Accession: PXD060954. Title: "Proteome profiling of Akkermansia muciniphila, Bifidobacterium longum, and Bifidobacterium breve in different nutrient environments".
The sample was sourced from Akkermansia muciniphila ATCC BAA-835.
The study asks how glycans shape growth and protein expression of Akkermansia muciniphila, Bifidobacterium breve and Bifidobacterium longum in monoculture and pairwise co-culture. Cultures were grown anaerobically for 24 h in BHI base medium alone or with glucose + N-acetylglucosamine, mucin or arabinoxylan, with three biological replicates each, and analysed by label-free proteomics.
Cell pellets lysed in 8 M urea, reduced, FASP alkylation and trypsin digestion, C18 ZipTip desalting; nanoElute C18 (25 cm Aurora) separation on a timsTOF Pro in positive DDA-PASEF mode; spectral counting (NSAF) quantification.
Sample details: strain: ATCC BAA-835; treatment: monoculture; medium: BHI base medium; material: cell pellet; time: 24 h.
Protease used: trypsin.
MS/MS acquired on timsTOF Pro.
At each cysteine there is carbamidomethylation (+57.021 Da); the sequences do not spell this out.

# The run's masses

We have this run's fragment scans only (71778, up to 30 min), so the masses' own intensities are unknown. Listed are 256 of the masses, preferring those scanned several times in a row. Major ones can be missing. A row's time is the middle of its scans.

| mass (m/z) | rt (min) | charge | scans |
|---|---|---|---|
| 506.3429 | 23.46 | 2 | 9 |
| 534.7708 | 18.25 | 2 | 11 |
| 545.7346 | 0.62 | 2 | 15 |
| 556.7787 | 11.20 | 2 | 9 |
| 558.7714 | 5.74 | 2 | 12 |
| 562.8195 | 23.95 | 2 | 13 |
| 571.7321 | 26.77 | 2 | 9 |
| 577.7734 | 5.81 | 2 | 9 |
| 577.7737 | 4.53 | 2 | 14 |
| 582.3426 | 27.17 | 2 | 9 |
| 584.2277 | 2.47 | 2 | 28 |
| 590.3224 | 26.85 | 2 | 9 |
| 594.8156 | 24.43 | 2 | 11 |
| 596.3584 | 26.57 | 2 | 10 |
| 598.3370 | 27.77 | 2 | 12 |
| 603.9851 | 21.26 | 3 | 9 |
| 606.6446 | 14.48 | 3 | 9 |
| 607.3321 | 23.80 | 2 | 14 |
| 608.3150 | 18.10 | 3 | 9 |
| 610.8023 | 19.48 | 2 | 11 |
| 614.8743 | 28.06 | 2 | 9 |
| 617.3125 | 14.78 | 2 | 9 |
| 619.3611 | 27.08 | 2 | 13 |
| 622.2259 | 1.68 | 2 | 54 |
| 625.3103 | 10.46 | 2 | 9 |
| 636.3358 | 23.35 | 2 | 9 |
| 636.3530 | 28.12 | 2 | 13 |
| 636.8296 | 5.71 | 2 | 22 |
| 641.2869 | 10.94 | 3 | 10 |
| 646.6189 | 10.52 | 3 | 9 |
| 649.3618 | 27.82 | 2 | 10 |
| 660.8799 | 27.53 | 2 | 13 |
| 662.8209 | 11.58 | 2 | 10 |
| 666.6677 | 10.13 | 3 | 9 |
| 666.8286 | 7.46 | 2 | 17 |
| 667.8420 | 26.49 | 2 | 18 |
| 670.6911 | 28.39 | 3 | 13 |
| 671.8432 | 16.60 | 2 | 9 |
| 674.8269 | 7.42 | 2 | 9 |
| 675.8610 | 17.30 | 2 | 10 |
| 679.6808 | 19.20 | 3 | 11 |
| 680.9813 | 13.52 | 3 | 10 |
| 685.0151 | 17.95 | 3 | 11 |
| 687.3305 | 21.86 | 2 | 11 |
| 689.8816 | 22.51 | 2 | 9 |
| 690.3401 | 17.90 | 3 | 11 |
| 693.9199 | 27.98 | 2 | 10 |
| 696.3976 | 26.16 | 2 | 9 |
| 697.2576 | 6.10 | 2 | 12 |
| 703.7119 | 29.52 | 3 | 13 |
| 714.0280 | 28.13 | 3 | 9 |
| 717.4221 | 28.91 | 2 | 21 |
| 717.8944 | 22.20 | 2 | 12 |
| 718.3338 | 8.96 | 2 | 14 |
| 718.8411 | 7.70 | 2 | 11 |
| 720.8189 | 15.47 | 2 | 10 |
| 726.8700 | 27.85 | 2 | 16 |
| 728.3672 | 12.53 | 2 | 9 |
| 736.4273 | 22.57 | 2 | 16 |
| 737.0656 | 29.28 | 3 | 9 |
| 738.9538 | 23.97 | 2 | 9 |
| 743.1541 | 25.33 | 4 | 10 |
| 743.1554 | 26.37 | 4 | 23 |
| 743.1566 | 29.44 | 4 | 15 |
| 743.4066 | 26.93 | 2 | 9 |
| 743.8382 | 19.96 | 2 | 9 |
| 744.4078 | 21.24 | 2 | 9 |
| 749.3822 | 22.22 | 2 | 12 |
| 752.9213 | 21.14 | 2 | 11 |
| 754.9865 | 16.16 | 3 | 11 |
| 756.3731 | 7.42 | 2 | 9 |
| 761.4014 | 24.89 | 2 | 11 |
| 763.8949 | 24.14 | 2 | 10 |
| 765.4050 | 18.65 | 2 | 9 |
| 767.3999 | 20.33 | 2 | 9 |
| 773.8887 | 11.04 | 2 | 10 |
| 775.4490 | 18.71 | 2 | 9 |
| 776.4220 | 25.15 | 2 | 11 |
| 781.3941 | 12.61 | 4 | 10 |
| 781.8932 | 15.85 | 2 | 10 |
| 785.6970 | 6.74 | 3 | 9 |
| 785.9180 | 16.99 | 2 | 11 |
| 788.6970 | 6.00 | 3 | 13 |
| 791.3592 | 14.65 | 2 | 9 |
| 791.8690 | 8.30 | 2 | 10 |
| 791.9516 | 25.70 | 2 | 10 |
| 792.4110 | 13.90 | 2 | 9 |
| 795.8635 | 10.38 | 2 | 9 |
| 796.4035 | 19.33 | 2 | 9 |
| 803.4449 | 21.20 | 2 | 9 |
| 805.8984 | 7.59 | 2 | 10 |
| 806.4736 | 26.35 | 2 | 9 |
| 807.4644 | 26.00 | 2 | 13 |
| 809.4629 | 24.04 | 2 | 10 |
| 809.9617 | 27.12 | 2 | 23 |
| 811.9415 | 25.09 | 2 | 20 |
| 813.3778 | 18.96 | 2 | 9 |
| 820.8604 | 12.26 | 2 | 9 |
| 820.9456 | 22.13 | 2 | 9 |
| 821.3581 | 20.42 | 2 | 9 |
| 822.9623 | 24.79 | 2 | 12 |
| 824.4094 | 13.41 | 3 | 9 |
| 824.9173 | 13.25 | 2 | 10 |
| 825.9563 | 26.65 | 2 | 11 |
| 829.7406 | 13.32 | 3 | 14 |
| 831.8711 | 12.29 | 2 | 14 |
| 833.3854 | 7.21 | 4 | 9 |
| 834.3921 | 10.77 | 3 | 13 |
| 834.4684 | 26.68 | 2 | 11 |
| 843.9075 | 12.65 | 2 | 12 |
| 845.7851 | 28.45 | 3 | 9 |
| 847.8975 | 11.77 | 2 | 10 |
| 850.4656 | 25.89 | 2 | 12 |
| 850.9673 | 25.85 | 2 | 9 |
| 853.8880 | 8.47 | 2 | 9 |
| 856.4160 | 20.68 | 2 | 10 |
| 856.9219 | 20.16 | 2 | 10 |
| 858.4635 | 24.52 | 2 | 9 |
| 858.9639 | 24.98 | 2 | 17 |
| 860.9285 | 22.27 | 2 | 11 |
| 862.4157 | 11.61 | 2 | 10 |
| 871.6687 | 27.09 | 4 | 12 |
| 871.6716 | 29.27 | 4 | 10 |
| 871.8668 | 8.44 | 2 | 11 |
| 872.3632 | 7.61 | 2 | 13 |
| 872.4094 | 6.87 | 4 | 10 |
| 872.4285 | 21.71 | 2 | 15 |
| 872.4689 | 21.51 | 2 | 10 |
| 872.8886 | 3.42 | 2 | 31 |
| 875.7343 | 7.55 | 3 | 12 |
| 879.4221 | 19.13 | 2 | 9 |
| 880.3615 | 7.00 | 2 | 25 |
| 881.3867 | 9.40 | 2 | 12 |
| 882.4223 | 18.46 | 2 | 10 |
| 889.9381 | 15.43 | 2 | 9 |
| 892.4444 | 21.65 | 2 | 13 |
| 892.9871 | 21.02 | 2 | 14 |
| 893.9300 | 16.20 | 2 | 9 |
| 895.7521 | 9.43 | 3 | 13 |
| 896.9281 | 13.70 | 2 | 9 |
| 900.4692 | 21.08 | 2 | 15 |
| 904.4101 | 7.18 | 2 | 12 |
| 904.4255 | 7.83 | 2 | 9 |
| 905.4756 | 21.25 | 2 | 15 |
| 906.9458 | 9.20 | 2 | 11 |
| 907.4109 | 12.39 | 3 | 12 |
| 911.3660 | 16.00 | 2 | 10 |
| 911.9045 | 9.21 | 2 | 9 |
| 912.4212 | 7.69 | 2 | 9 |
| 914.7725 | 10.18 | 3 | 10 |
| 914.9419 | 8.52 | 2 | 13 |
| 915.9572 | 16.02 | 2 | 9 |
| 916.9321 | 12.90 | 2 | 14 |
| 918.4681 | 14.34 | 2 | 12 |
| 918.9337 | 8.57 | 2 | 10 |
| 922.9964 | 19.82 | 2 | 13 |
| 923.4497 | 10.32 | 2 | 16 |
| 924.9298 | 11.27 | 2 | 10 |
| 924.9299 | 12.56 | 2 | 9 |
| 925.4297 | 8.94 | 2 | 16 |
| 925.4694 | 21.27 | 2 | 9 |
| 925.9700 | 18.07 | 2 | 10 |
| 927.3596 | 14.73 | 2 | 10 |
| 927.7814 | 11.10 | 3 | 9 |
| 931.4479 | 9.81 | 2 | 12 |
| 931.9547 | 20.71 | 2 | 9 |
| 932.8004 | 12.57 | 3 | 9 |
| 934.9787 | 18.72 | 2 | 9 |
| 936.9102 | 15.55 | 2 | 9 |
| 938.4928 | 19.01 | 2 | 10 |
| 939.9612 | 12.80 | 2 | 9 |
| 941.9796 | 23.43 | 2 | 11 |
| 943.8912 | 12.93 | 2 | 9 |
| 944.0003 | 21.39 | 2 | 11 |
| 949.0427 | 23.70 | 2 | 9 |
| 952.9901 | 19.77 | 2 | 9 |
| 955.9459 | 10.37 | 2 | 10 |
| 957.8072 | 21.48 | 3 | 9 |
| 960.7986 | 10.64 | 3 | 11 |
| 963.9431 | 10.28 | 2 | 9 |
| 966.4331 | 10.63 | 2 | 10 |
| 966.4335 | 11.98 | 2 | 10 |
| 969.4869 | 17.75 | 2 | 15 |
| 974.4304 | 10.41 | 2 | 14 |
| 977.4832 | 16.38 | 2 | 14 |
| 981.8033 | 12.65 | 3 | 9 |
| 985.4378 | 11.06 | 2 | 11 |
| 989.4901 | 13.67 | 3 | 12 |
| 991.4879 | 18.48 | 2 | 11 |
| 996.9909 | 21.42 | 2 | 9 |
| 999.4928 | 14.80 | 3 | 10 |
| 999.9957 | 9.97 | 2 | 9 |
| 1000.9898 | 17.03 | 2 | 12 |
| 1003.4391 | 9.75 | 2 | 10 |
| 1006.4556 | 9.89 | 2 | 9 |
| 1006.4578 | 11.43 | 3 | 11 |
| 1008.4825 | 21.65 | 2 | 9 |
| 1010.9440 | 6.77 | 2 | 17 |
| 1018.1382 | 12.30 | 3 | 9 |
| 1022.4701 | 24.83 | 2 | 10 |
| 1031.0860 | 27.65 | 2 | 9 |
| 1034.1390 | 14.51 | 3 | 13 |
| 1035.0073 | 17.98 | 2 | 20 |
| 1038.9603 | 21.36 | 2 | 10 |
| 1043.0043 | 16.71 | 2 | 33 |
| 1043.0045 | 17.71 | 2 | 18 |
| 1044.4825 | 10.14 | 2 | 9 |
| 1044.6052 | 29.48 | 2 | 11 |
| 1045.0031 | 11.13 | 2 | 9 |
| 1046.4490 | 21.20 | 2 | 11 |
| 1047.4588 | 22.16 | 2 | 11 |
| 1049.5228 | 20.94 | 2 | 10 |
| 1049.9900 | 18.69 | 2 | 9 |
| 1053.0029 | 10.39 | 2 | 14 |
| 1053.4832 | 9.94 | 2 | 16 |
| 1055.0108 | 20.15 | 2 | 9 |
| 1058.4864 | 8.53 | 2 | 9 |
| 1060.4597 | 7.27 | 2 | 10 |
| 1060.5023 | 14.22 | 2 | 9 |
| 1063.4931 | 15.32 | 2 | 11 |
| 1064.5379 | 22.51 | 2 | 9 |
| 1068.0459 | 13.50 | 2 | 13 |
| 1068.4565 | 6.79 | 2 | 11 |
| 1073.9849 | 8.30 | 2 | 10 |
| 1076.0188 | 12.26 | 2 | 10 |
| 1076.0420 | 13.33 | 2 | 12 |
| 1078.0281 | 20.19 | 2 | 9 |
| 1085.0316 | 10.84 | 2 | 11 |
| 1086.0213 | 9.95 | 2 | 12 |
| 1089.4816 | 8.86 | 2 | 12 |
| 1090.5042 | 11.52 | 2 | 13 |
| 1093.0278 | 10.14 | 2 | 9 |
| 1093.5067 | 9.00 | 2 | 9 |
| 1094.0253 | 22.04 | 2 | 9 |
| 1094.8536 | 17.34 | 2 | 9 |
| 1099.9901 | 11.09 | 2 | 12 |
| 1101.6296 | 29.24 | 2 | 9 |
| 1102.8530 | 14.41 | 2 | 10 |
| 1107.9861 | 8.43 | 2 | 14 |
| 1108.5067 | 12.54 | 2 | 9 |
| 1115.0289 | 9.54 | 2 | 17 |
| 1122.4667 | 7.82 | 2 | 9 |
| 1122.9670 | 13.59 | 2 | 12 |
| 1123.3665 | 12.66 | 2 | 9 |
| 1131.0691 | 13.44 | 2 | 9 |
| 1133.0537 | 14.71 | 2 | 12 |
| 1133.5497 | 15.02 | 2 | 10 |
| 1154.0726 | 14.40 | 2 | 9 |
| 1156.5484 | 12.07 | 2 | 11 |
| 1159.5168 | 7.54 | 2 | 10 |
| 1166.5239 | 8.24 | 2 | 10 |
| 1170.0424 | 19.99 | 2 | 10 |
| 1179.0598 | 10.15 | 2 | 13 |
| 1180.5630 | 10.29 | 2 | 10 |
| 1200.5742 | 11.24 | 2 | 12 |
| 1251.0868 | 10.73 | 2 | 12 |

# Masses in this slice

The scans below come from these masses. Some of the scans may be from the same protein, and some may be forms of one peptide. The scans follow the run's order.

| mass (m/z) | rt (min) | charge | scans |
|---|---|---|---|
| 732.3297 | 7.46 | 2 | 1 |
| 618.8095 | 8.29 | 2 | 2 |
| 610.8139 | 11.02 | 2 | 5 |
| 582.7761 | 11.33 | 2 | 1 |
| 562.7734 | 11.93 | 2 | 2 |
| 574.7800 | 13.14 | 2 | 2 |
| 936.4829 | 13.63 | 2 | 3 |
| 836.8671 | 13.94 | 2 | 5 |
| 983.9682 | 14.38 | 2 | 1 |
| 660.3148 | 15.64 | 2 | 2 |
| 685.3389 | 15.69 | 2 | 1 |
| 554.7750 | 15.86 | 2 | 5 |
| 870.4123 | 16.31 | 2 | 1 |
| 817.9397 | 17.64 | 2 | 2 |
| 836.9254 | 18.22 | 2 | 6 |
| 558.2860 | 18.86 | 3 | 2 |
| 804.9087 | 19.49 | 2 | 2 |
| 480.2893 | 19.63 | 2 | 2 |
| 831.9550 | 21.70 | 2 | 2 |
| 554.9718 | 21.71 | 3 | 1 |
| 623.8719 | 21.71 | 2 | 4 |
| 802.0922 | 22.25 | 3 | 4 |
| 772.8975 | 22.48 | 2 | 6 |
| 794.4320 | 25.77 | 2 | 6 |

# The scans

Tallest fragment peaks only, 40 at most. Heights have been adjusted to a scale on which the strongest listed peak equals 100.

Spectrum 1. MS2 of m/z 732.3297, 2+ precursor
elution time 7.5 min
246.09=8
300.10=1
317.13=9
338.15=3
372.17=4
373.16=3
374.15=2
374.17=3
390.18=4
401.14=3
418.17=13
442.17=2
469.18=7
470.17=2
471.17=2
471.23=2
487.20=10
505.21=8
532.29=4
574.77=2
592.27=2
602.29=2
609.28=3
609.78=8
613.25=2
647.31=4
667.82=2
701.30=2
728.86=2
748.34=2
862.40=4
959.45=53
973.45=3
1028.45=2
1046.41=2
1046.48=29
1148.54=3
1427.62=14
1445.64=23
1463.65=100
Marked peaks: 532.29 = y5, 647.31 = y6, 748.34 = y7, 862.40 = y8, 959.45 = y9, 1046.48 = y10, 609.78 = y12++, 246.09 = b2, 317.13 = b3, 418.17 = b4, 505.21 = b5, 471.23 = y9-H2O++, 300.10 = b3-NH3, 401.14 = b4-NH3, 487.20 = b5-H2O, 390.18 = a4, 1463.65 = precursor, 374.17 = int. NATS
Suggested sequence: MNATSPNTDANTAR
Certainty: high, 99%
From: Adenosylcobinamide kinase (CXT95_03420, A0AAX0WLC5)

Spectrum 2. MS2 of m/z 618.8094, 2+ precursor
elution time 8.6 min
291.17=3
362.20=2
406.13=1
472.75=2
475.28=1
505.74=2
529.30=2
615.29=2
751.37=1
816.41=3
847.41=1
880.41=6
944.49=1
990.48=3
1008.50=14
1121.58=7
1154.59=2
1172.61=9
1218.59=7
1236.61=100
Marked peaks: 291.17 = y3, 362.20 = y4, 475.28 = y5, 751.37 = y7, 880.41 = y8, 1008.50 = y9, 1121.58 = y10, 615.29 = b5, 816.41 = y8-CH4SO, 990.48 = y9-H2O, 1236.61 = precursor
Suggested sequence: DIKEEM(ox)IASGK
Certainty: high, 98%
From: Type II secretion system protein E (Amuc_1585, B2ULL8)

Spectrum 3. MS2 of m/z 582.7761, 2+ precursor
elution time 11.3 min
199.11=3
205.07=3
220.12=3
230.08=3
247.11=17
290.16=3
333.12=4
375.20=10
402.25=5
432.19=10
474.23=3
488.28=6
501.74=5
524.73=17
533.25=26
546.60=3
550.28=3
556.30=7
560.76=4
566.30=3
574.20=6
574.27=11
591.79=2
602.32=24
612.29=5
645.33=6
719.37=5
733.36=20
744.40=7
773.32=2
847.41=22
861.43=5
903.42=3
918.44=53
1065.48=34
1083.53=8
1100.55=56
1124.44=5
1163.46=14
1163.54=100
Marked peaks: 375.20 = y3, 488.28 = y4, 602.32 = y5, 733.36 = y6, 847.41 = y7, 918.44 = y8, 1065.48 = y9, 533.25 = y9++, 247.11 = b2, 432.19 = b4, 524.73 = y9-NH3++, 773.32 = b7-NH3, 574.27 = precursor-NH3++, 333.12 = int. M(ox)AN
Suggested sequence: VM(ox)ANMNIAER
Certainty: high, 99%
From: Type II secretion system protein E (Amuc_1585, B2ULL8)

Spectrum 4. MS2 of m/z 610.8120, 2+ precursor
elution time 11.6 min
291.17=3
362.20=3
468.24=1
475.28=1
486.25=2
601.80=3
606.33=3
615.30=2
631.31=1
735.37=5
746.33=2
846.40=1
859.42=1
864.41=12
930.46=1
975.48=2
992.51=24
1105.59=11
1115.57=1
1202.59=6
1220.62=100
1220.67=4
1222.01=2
Compared with scan 2, the neutral mass is about 15.99 Da lighter. The peaks in common include that scan's b5, y3, y4 and y5. Moved by the same mass: scan 2's y7 to 735.37, y8 to 864.41, y9 to 992.51, y10 to 1105.59.
Marked peaks: 291.17 = y3, 362.20 = y4, 475.28 = y5, 606.33 = y6, 735.37 = y7, 864.41 = y8, 992.51 = y9, 1105.59 = y10, 486.25 = b4, 615.30 = b5, 746.33 = b6, 859.42 = b7, 930.46 = b8, 846.40 = y8-H2O, 975.48 = y9-NH3, 468.24 = b4-H2O, 601.80 = precursor-H2O++, 1220.62 = precursor
Suggested sequence: DIKEEMIASGK
Certainty: high, 99%
From: Type II secretion system protein E (Amuc_1585, B2ULL8)

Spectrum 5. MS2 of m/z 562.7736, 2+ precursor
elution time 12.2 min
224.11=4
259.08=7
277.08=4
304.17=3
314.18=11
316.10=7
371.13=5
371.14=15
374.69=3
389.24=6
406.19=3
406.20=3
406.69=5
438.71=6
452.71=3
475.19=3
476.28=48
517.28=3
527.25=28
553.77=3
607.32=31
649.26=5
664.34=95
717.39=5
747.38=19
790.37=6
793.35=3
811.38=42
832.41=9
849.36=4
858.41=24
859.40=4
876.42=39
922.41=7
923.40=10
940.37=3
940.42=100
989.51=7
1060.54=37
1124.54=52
Marked peaks: 389.24 = y3, 476.28 = y4, 607.32 = y5, 304.17 = y5++, 664.34 = y6, 811.38 = y7, 406.19 = y7++, 940.42 = y8, 527.25 = y9++, 649.26 = b6, 747.38 = y7-CH4SO, 876.42 = y8-CH4SO, 922.41 = y8-H2O, 923.40 = y8-NH3, 989.51 = y9-CH4SO, 553.77 = precursor-H2O++, 1124.54 = precursor, 277.08 = int. EM(ox)
Suggested sequence: AIEM(ox)GMSTLR
Certainty: high, 99%
From: Type II secretion system protein E (Amuc_1585, B2ULL8)

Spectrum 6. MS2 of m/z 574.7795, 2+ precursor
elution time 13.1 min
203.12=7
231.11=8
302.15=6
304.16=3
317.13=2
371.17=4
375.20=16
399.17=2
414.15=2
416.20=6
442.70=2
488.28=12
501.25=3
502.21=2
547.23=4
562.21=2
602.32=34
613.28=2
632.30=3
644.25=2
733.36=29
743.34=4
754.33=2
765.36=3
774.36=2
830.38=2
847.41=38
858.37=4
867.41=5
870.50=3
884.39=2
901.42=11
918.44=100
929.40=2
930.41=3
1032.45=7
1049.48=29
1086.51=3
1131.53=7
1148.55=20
Relative to scan 3, the neutral mass is about 15.99 Da lighter. The peaks in common include that scan's y3, y4, y5, y6, y7 and y8. Shifted by that mass: that scan's b2 to 231.11, b4 to 416.20, y9 to 1049.48.
Marked peaks: 304.16 = y2, 375.20 = y3, 488.28 = y4, 602.32 = y5, 733.36 = y6, 847.41 = y7, 918.44 = y8, 1049.48 = y9, 231.11 = b2, 302.15 = b3, 416.20 = b4, 547.23 = b5, 774.36 = b7, 830.38 = y7-NH3, 901.42 = y8-NH3, 1032.45 = y9-NH3, 399.17 = b4-NH3, 644.25 = b6-NH3, 203.12 = a2, 1148.55 = precursor, 317.13 = int. MAN
Suggested sequence: VMANMNIAER
Certainty: high, 99%
From: Type II secretion system protein E (Amuc_1585, B2ULL8)

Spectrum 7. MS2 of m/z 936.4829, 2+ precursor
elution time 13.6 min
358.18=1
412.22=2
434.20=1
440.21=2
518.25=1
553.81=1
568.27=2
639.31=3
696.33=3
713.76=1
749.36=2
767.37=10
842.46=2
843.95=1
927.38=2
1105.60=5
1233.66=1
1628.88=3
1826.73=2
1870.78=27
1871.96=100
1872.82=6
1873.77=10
Marked peaks: none made
Suggested sequence: none found

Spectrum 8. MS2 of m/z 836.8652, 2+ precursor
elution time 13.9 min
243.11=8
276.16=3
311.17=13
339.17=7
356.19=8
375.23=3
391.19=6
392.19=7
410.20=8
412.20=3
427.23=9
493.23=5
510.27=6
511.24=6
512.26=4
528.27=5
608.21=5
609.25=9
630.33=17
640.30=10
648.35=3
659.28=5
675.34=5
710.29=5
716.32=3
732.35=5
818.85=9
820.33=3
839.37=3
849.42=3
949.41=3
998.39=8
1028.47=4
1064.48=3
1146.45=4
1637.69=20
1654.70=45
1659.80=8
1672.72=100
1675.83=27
Marked peaks: none made
Suggested sequence: unidentified

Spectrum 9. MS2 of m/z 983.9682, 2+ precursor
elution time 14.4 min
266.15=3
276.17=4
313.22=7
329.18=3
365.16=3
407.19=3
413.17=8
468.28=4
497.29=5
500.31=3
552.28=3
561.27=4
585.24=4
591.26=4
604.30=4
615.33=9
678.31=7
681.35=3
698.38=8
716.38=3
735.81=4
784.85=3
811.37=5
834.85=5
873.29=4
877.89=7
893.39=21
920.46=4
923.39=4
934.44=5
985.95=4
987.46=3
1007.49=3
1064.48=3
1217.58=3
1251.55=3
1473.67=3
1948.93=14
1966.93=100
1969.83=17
Marked peaks: 276.17 = y2, 591.26 = y5, 678.31 = y6, 893.39 = y8, 1251.55 = y12, 784.85 = y15++, 877.89 = y17++, 934.44 = y18++, 615.33 = b6, 716.38 = b7, 468.28 = b5-H2O, 698.38 = b7-H2O, 1473.67 = b15-H2O, 1966.93 = precursor, 329.18 = int. ISQ
Suggested sequence: VLVSSETGMGISQSDAETR
Certainty: high, 99%
From: Adenosylcobinamide kinase (CXT95_03420, A0AAX0WLC5)

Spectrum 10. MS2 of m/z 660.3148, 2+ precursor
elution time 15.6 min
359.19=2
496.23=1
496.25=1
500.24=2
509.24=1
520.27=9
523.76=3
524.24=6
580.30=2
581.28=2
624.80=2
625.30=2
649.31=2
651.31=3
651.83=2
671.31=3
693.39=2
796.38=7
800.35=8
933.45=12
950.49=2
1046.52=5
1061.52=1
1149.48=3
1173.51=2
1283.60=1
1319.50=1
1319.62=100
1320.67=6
Marked peaks: 520.27 = y4, 649.31 = y5, 796.38 = y6, 933.45 = y7, 1046.52 = y8, 523.76 = y8++, 581.28 = y9++, 624.80 = y10++, 524.24 = b5, 671.31 = b6, 800.35 = b7, 1173.51 = b10, 496.25 = a5, 651.31 = precursor-H2O++, 1319.62 = precursor, 625.30 = y10++ isotope
Suggested sequence: ASDIHFEPFEK
Certainty: high, 99%
From: Type II secretion system protein E (Amuc_1585, B2ULL8)

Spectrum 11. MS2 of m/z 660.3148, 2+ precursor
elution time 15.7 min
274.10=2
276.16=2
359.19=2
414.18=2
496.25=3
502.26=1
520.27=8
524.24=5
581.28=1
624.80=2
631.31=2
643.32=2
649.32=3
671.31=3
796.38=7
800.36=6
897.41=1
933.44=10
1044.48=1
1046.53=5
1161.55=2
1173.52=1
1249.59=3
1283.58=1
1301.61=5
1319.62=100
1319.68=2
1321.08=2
The same precursor as scan 10 and at about the same time. The peaks in common include that scan's b10, y4, y5, y6, y7, y8, y9++ and y10++.
Marked peaks: 276.16 = y2, 520.27 = y4, 649.32 = y5, 796.38 = y6, 933.44 = y7, 1046.53 = y8, 1161.55 = y9, 581.28 = y9++, 624.80 = y10++, 274.10 = b3, 524.24 = b5, 671.31 = b6, 800.36 = b7, 897.41 = b8, 1044.48 = b9, 1173.52 = b10, 502.26 = y4-H2O, 631.31 = y5-H2O, 496.25 = a5, 643.32 = a6, 1319.62 = precursor, 414.18 = int. HFE
Suggested sequence: ASDIHFEPFEK
Certainty: high, 99%
From: Type II secretion system protein E (Amuc_1585, B2ULL8)

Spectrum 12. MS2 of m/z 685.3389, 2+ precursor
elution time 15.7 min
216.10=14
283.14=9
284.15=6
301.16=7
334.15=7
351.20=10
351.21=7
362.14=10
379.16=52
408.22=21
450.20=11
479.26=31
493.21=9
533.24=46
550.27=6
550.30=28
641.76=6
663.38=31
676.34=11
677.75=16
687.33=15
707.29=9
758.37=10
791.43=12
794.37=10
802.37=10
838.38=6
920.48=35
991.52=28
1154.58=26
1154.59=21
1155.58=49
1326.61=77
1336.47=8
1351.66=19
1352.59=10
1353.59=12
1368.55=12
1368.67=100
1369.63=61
Marked peaks: 351.20 = y3, 408.22 = y4, 479.26 = y5, 550.30 = y6, 663.38 = y7, 791.43 = y8, 920.48 = y9, 991.52 = y10, 1154.59 = y11, 216.10 = b2, 379.16 = b3, 450.20 = b4, 707.29 = b6, 362.14 = b3-NH3, 802.37 = b7-H2O, 676.34 = precursor-H2O++
Suggested sequence: SQYAEQIAAGFGK
Certainty: high, 99%
From: Adenosylcobinamide kinase (CXT95_03420, A0AAX0WLC5)

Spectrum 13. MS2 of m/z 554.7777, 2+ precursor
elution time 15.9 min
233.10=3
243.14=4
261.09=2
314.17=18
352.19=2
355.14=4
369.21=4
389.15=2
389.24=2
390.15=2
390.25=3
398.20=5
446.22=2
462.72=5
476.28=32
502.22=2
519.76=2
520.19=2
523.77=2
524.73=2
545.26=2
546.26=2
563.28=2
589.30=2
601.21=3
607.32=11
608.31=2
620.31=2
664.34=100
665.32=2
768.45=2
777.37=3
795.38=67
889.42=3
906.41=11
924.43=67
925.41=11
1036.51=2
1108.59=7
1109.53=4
Relative to scan 5, the neutral mass is about 15.99 Da lighter. Recurring here: that scan's y3, y4, y5 and y6. Shifted by that mass, divided by the ion's charge: scan 5's y7 to 795.38, y7++ to 398.20, y8 to 924.43.
Marked peaks: 389.24 = y3, 476.28 = y4, 607.32 = y5, 664.34 = y6, 795.38 = y7, 398.20 = y7++, 924.43 = y8, 462.72 = y8++, 314.17 = b3, 777.37 = y7-H2O, 906.41 = y8-H2O, 546.26 = precursor-NH3++, 233.10 = int. EM-CO, 261.09 = int. EM
Suggested sequence: AIEMGMSTLR
Certainty: high, 99%
From: Type II secretion system protein E (Amuc_1585, B2ULL8)

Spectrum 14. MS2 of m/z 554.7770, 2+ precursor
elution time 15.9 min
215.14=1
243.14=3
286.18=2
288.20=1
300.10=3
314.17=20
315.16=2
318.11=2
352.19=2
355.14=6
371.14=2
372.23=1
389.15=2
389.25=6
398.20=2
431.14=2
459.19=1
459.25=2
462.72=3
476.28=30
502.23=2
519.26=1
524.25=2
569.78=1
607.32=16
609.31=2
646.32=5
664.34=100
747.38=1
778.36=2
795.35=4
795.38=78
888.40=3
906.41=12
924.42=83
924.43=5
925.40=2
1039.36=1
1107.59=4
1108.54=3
The same precursor as scan 13 and at about the same time. Shared peaks include that scan's y3, y4, y5, y6, y7, y7++, y8 and y8++.
Marked peaks: 288.20 = y2, 389.25 = y3, 476.28 = y4, 607.32 = y5, 664.34 = y6, 795.38 = y7, 398.20 = y7++, 924.43 = y8, 462.72 = y8++, 519.26 = y9++, 314.17 = b3, 502.23 = b5, 372.23 = y3-NH3, 459.25 = y4-NH3, 778.36 = y7-NH3, 906.41 = y8-H2O, 286.18 = a3, 1108.54 = precursor, 215.14 = int. TL, 243.14 = int. IE, 300.10 = int. EMG-H2O, 318.11 = int. EMG
Suggested sequence: AIEMGMSTLR
Certainty: high, 99%
From: Type II secretion system protein E (Amuc_1585, B2ULL8)

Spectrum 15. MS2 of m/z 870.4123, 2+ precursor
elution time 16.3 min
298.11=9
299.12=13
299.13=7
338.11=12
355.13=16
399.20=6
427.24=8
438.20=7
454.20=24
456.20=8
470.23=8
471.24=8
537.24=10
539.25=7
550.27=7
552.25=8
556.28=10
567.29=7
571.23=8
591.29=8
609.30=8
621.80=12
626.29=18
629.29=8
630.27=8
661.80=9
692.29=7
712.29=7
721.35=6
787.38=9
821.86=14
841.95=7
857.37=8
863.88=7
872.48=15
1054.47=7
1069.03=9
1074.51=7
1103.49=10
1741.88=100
Marked peaks: none made
Suggested sequence: unassigned

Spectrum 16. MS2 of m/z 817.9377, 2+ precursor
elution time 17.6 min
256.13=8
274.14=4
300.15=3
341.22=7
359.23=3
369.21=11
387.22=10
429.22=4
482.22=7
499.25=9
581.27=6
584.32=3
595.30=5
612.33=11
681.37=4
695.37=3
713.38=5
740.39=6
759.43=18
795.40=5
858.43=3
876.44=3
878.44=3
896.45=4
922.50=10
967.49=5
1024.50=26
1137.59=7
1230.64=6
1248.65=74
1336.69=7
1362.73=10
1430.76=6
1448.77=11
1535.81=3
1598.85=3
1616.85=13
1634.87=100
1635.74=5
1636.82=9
Marked peaks: 759.43 = y7, 922.50 = y8, 1248.65 = y11, 681.37 = y12++, 1448.77 = y13, 1535.81 = y14, 274.14 = b3, 387.22 = b4, 713.38 = b7, 876.44 = b8, 1230.64 = y11-H2O, 1430.76 = y13-H2O, 256.13 = b3-H2O, 369.21 = b4-H2O, 695.37 = b7-H2O, 858.43 = b8-H2O, 359.23 = a4, 1634.87 = precursor
Suggested sequence: VSSLPTQYGESVVLR
Certainty: fairly high, 90%
From: Type II secretion system protein E (Amuc_1585, B2ULL8)
Probable second peptide in the scan: GELQAIGATTLNEYR (2+), giving 300.15 = b3, 499.25 = b5, 581.27 = y4, 612.33 = b6, 740.39 = b8, 795.40 = y6, 896.45 = y7, 967.49 = y8, 1024.50 = y9, 1137.59 = y10, 1336.69 = y12

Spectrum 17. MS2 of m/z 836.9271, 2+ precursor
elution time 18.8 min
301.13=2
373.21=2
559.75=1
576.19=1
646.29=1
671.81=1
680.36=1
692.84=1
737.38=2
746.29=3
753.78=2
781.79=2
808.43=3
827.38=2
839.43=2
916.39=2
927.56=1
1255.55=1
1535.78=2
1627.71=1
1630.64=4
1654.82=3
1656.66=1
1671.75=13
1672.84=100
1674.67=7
Marked peaks: 927.56 = y9, 1535.78 = y14, 301.13 = b2, 576.19 = b4, 746.29 = b6, 916.39 = b8, 671.81 = b12++, 1672.84 = precursor
Suggested sequence: HYCDGLGIANQLLAK
Certainty: fairly high, 90%
From: Adenosylcobinamide kinase (CXT95_03420, A0AAX0WLC5)

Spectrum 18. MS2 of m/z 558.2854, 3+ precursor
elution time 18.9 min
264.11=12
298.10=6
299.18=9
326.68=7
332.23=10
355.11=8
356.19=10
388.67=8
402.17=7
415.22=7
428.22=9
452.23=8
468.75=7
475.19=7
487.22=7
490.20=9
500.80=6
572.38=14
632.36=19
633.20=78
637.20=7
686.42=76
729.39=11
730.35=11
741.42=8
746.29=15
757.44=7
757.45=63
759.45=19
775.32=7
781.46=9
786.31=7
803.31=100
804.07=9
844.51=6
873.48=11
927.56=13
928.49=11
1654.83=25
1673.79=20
Marked peaks: 572.38 = y5, 686.42 = y6, 757.45 = y7, 927.56 = y9, 633.20 = b5, 746.29 = b6, 803.31 = b7, 402.17 = b7++, 356.19 = int. NQL
Suggested sequence: HYCDGLGIANQLLAK
Certainty: fairly high, 90%
From: Adenosylcobinamide kinase (CXT95_03420, A0AAX0WLC5)

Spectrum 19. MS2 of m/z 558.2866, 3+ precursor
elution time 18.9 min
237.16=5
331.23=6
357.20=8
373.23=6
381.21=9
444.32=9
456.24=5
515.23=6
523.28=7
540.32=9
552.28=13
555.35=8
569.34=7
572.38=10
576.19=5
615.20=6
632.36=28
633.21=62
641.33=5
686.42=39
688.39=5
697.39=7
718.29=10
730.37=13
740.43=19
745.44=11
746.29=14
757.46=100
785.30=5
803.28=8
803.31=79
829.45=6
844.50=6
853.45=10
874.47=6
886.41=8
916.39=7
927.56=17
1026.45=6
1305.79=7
The same neutral mass as scan 17, in a different charge state and at about the same time. Recurring here: that scan's b4, b6, b8 and y9.
Marked peaks: 331.23 = y3, 444.32 = y4, 572.38 = y5, 686.42 = y6, 757.46 = y7, 927.56 = y9, 576.19 = b4, 633.21 = b5, 746.29 = b6, 803.31 = b7, 916.39 = b8, 555.35 = y5-NH3, 740.43 = y7-NH3, 615.20 = b5-H2O, 785.30 = b7-H2O, 718.29 = a6, 552.28 = precursor-H2O+++
Suggested sequence: HYCDGLGIANQLLAK
Certainty: high, 99%
From: Adenosylcobinamide kinase (CXT95_03420, A0AAX0WLC5)

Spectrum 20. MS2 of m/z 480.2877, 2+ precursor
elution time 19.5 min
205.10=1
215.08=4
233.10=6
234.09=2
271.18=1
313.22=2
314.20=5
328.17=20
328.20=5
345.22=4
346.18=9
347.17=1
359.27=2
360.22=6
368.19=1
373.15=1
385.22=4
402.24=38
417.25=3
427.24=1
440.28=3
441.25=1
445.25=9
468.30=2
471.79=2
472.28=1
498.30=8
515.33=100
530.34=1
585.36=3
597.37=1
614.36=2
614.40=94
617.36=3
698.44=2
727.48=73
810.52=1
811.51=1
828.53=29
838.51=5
Marked peaks: 345.22 = y3, 402.24 = y4, 515.33 = y5, 614.40 = y6, 727.48 = y7, 828.53 = y8, 233.10 = b2, 346.18 = b3, 445.25 = b4, 271.18 = y2-NH3, 328.20 = y3-NH3, 385.22 = y4-NH3, 498.30 = y5-NH3, 597.37 = y6-NH3, 810.52 = y8-H2O, 215.08 = b2-H2O, 328.17 = b3-H2O, 205.10 = a2, 417.25 = a4, 314.20 = int. TLV
Suggested sequence: MTLVLGGIR
Certainty: high, 99%
From: Adenosylcobinamide kinase (CXT95_03420, A0AAX0WLC5)

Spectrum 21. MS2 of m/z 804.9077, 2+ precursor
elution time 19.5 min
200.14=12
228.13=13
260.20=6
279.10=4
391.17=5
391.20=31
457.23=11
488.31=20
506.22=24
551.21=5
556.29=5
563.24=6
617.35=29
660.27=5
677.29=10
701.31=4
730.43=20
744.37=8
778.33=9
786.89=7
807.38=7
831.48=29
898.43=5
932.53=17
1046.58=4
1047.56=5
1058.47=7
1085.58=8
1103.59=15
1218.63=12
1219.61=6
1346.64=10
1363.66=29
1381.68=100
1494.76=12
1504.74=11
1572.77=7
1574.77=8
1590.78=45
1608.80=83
Marked peaks: 260.20 = y2, 488.31 = y4, 617.35 = y5, 730.43 = y6, 831.48 = y7, 932.53 = y8, 1046.58 = y9, 1103.59 = y10, 1218.63 = y11, 1381.68 = y12, 1494.76 = y13, 228.13 = b2, 391.20 = b3, 506.22 = b4, 563.24 = b5, 677.29 = b6, 778.33 = b7, 1085.58 = y10-H2O, 1363.66 = y12-H2O, 660.27 = b6-NH3, 200.14 = a2, 1608.80 = precursor, 279.10 = int. YD
Suggested sequence: NIYDGNTTIEEVLK
Certainty: high, 99%
From: Type II secretion system protein E (Amuc_1585, B2ULL8)

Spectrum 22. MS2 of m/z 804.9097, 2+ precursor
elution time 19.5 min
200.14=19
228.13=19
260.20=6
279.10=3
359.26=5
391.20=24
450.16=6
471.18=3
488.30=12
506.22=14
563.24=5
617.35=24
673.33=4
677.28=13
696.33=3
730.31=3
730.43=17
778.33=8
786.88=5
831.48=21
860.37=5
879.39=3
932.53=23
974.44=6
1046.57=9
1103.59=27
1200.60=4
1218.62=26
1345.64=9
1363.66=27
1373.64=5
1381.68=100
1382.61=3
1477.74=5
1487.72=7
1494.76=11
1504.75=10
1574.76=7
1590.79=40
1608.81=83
Same precursor as scan 21 and at about the same time. The peaks in common include scan 21's y6, y7, y8, y9, y10, y11, y12 and y13.
Marked peaks: 260.20 = y2, 359.26 = y3, 488.30 = y4, 617.35 = y5, 730.43 = y6, 831.48 = y7, 932.53 = y8, 1046.57 = y9, 1103.59 = y10, 1218.62 = y11, 1381.68 = y12, 1494.76 = y13, 228.13 = b2, 391.20 = b3, 506.22 = b4, 563.24 = b5, 677.28 = b6, 778.33 = b7, 879.39 = b8, 1200.60 = y11-H2O, 1363.66 = y12-H2O, 1477.74 = y13-NH3, 974.44 = b9-H2O, 200.14 = a2, 1608.81 = precursor, 279.10 = int. YD, 450.16 = int. YDGN
Suggested sequence: NIYDGNTTIEEVLK
Certainty: high, 99%
From: Type II secretion system protein E (Amuc_1585, B2ULL8)

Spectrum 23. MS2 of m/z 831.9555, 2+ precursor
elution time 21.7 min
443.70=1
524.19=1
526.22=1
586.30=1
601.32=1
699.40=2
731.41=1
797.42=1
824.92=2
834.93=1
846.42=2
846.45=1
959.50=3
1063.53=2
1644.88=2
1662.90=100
Marked peaks: 731.41 = y6, 846.42 = y7, 601.32 = y10++, 1662.90 = precursor
Suggested sequence: KGIYELLDINDTLR
Certainty: low, 60%
Lower-ranked matches: another sequence or form (low, 40%)
From: Type II secretion system protein E (Amuc_1585, B2ULL8), if the peptide is right

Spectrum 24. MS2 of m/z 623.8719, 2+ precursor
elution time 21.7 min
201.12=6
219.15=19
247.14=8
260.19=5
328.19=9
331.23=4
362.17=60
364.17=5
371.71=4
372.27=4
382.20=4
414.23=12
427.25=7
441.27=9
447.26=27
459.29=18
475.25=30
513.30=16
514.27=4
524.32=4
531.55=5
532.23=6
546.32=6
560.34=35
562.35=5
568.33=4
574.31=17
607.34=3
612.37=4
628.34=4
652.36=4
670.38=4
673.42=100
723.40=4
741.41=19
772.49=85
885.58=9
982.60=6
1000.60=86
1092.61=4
Marked peaks: 260.19 = y2, 331.23 = y3, 459.29 = y4, 560.34 = y5, 673.42 = y6, 772.49 = y7, 885.58 = y8, 1000.60 = y9, 247.14 = b2, 362.17 = b3, 475.25 = b4, 574.31 = b5, 982.60 = y9-H2O, 219.15 = a2, 447.26 = a4, 546.32 = a5, 328.19 = int. VDL, 441.27 = int. DLVI
Suggested sequence: FVDLVITQAIK
Certainty: high, 99%
From: Type II secretion system protein E (Amuc_1585, B2ULL8)

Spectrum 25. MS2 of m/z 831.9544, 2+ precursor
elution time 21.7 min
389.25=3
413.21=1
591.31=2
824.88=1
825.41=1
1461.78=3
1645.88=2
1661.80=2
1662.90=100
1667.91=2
Marked peaks: 389.25 = y3, 591.31 = b5, 1662.90 = precursor
Suggested sequence: KGIYELLDINDTLR
Certainty: low, 60%
Lower-ranked matches: another sequence or form (low, 40%)
From: Type II secretion system protein E (Amuc_1585, B2ULL8), if the peptide is right

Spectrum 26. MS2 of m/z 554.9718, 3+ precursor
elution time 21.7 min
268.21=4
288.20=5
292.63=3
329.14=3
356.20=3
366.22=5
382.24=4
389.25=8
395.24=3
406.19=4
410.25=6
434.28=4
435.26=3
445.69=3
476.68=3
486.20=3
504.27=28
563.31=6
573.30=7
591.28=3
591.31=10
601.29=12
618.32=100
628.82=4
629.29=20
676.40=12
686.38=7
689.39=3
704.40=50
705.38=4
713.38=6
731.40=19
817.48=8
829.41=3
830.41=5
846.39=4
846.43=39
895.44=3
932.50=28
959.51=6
Marked peaks: 288.20 = y2, 389.25 = y3, 504.27 = y4, 618.32 = y5, 731.40 = y6, 846.43 = y7, 959.51 = y8, 591.31 = b5, 704.40 = b6, 817.48 = b7, 932.50 = b8, 601.29 = y5-NH3, 713.38 = y6-H2O, 829.41 = y7-NH3, 573.30 = b5-H2O, 686.38 = b6-H2O, 628.82 = b11-H2O++, 563.31 = a5, 676.40 = a6, 406.19 = int. IYE
Suggested sequence: KGIYELLDINDTLR
Certainty: high, 99%
From: Type II secretion system protein E (Amuc_1585, B2ULL8)

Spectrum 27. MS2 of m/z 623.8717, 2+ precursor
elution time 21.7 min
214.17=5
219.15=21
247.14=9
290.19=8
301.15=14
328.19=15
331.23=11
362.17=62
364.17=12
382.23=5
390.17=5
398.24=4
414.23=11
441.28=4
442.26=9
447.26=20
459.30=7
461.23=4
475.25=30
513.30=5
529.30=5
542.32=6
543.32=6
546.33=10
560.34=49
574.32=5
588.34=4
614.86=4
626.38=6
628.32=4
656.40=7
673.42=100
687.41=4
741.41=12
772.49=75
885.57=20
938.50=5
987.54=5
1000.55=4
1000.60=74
Same precursor as scan 24 and at about the same time. Recurring here: scan 24's b5, y3, y4, y5, y6, y7, y8 and y9.
Marked peaks: 331.23 = y3, 459.30 = y4, 560.34 = y5, 673.42 = y6, 772.49 = y7, 885.57 = y8, 1000.60 = y9, 247.14 = b2, 362.17 = b3, 475.25 = b4, 574.32 = b5, 687.41 = b6, 987.54 = b9, 441.28 = y4-H2O, 442.26 = y4-NH3, 543.32 = y5-NH3, 656.40 = y6-NH3, 219.15 = a2, 447.26 = a4, 546.33 = a5, 614.86 = precursor-H2O++, 301.15 = int. TQA, 328.19 = int. VDL, 414.23 = int. ITQA
Suggested sequence: FVDLVITQAIK
Certainty: high, 99%
From: Type II secretion system protein E (Amuc_1585, B2ULL8)

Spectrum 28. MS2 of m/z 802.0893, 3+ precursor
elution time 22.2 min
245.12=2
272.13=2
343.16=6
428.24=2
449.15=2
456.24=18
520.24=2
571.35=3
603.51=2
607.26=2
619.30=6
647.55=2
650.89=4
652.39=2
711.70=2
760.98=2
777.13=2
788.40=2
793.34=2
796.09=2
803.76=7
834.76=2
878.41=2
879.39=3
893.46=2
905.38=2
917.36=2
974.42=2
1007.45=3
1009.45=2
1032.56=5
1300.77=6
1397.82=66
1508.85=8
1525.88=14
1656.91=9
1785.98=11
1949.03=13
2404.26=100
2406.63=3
Marked peaks: 571.35 = y5, 1300.77 = y12, 650.89 = y12++, 1397.82 = y13, 1525.88 = y14, 1656.91 = y15, 1785.98 = y16, 1949.03 = y17, 343.16 = b4, 456.24 = b5, 619.30 = b6, 879.39 = b8, 1007.45 = b9, 1508.85 = y14-NH3, 796.09 = precursor-H2O+++, 2404.26 = precursor
Suggested sequence: VDGALYEMQPPPVHLSVPVISR
Certainty: fairly high, 90%
From: Type II secretion system protein E (Amuc_1585, B2ULL8)

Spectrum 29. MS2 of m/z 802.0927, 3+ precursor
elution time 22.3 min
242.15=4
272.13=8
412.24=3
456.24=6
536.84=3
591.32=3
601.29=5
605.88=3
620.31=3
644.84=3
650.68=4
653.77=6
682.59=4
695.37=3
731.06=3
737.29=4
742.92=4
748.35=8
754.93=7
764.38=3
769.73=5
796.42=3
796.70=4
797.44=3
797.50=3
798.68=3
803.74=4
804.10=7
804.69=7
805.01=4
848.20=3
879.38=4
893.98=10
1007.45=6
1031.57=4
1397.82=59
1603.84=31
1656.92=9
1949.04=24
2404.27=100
Same precursor as scan 28 and at about the same time. Shared peaks include that scan's b5, b8, b9, y13, y15 and y17.
Marked peaks: 1397.82 = y13, 1656.92 = y15, 1949.04 = y17, 1031.57 = y18++, 272.13 = b3, 456.24 = b5, 748.35 = b7, 879.38 = b8, 1007.45 = b9, 754.93 = y14-NH3++, 601.29 = b6-H2O, 796.42 = precursor-NH3+++, 2404.27 = precursor, 242.15 = int. GAL
Suggested sequence: VDGALYEMQPPPVHLSVPVISR
Certainty: fairly high, 90%
From: Type II secretion system protein E (Amuc_1585, B2ULL8)

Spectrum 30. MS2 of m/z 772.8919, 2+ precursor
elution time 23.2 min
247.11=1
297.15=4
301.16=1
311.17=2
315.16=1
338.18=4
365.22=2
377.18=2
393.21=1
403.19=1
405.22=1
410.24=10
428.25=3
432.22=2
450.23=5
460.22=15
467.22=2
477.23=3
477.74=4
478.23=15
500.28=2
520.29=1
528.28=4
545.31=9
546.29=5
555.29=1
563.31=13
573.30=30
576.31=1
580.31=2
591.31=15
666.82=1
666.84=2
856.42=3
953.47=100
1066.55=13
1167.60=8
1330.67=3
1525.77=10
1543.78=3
Marked peaks: none made
Suggested sequence: no reliable match
A peptide near this m/z would explain some peaks: GGVYTIPEFLEYR (2+), giving 338.18 = y2, 377.18 = b4, 467.22 = y3, 478.23 = b5, 580.31 = y4, 591.31 = b6, 856.42 = y6, 953.47 = y7, 1066.55 = y8, 1167.60 = y9, 1330.67 = y10

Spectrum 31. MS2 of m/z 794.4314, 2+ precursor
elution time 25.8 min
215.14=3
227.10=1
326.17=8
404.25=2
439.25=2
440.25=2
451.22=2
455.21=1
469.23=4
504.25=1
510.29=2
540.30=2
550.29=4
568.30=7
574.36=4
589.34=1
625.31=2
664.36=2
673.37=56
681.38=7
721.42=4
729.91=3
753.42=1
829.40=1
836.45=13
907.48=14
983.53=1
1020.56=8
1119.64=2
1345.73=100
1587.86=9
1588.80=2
Marked peaks: 404.25 = y4, 574.36 = y6, 721.42 = y7, 836.45 = y8, 907.48 = y9, 1020.56 = y10, 1119.64 = y11, 1345.73 = y13, 673.37 = y13++, 729.91 = y14++, 469.23 = b4, 568.30 = b5, 681.38 = b6, 664.36 = y13-H2O++, 451.22 = b4-H2O, 550.29 = b5-H2O, 215.14 = a2, 1587.86 = precursor, 227.10 = int. PE, 326.17 = int. PEV, 439.25 = int. LPEV, 510.29 = int. PEVLA, 625.31 = int. PEVLAD
Suggested sequence: ELPEVLADFGIIGSK
Certainty: high, 99%
From: Type II secretion system protein E (Amuc_1585, B2ULL8)

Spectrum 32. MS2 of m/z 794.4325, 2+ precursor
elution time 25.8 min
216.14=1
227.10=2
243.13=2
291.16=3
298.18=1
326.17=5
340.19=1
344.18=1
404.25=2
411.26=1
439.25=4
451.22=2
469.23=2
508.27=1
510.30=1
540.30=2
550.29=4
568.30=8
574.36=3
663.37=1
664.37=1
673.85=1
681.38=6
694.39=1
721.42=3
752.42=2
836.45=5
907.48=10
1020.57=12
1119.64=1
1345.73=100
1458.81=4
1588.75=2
The same precursor as scan 31 and at about the same time. Shared peaks include that scan's y4, y6, y7, y8, y9, y10, y11 and y13.
Marked peaks: 291.16 = y3, 404.25 = y4, 574.36 = y6, 721.42 = y7, 836.45 = y8, 907.48 = y9, 1020.57 = y10, 1119.64 = y11, 1345.73 = y13, 1458.81 = y14, 243.13 = b2, 340.19 = b3, 469.23 = b4, 568.30 = b5, 681.38 = b6, 752.42 = b7, 216.14 = y2-H2O, 664.37 = y13-H2O++, 451.22 = b4-H2O, 550.29 = b5-H2O, 663.37 = b6-H2O, 227.10 = int. PE, 326.17 = int. PEV, 439.25 = int. LPEV
Suggested sequence: ELPEVLADFGIIGSK
Certainty: high, 99%
From: Type II secretion system protein E (Amuc_1585, B2ULL8)

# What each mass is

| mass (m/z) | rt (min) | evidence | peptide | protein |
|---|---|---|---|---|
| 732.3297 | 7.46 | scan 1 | MNATSPNTDANTAR | Adenosylcobinamide kinase (A0AAX0WLC5) |
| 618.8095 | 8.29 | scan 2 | DIKEEM(ox)IASGK | Type II secretion system protein E (B2ULL8) |
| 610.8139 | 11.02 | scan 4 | DIKEEMIASGK | Type II secretion system protein E (B2ULL8) |
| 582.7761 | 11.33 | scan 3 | VM(ox)ANMNIAER | Type II secretion system protein E (B2ULL8) |
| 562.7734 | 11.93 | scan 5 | AIEM(ox)GMSTLR | Type II secretion system protein E (B2ULL8) |
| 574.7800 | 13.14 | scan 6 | VMANMNIAER | Type II secretion system protein E (B2ULL8) |
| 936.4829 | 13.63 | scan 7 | unassigned | - |
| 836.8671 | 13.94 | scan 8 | unassigned | - |
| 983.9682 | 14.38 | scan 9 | VLVSSETGMGISQSDAETR | Adenosylcobinamide kinase (A0AAX0WLC5) |
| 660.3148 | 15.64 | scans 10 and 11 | ASDIHFEPFEK | Type II secretion system protein E (B2ULL8) |
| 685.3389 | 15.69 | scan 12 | SQYAEQIAAGFGK | Adenosylcobinamide kinase (A0AAX0WLC5) |
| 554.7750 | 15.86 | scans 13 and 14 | AIEMGMSTLR | Type II secretion system protein E (B2ULL8) |
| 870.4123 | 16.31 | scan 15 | unassigned | - |
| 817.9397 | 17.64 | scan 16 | VSSLPTQYGESVVLR | Type II secretion system protein E (B2ULL8) |
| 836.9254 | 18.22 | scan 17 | HYCDGLGIANQLLAK | Adenosylcobinamide kinase (A0AAX0WLC5) |
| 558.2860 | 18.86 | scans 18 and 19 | HYCDGLGIANQLLAK | Adenosylcobinamide kinase (A0AAX0WLC5) |
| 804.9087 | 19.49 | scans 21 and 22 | NIYDGNTTIEEVLK | Type II secretion system protein E (B2ULL8) |
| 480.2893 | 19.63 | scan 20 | MTLVLGGIR | Adenosylcobinamide kinase (A0AAX0WLC5) |
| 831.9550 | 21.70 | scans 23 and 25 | KGIYELLDINDTLR (uncertain) | Type II secretion system protein E (B2ULL8), if the peptide is right |
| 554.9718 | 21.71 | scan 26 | KGIYELLDINDTLR | Type II secretion system protein E (B2ULL8) |
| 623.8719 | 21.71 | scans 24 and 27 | FVDLVITQAIK | Type II secretion system protein E (B2ULL8) |
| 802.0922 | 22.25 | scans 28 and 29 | VDGALYEMQPPPVHLSVPVISR | Type II secretion system protein E (B2ULL8) |
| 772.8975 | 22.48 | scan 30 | unassigned | - |
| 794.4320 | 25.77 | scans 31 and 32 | ELPEVLADFGIIGSK | Type II secretion system protein E (B2ULL8) |

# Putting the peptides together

- Scans 1, 9, 12, 17, 18, 19 and 20: 5 peptides of Adenosylcobinamide kinase (CXT95_03420, A0AAX0WLC5). These scans cover residues 1-23, 27-39 and 144-177 of its 196 residues.
- Scans 2, 3, 4, 5, 6, 10, 11, 13, 14, 16, 21, 22, 24, 26, 27, 28, 29, 31 and 32: 10 peptides of Type II secretion system protein E (Amuc_1585, B2ULL8). These scans cover residues 23-48, 175-185, 188-198, 206-227, 230-239, 260-274, 493-506, 522-531 and 537-550 of its 552 residues. Scans 23 and 25 may belong here too.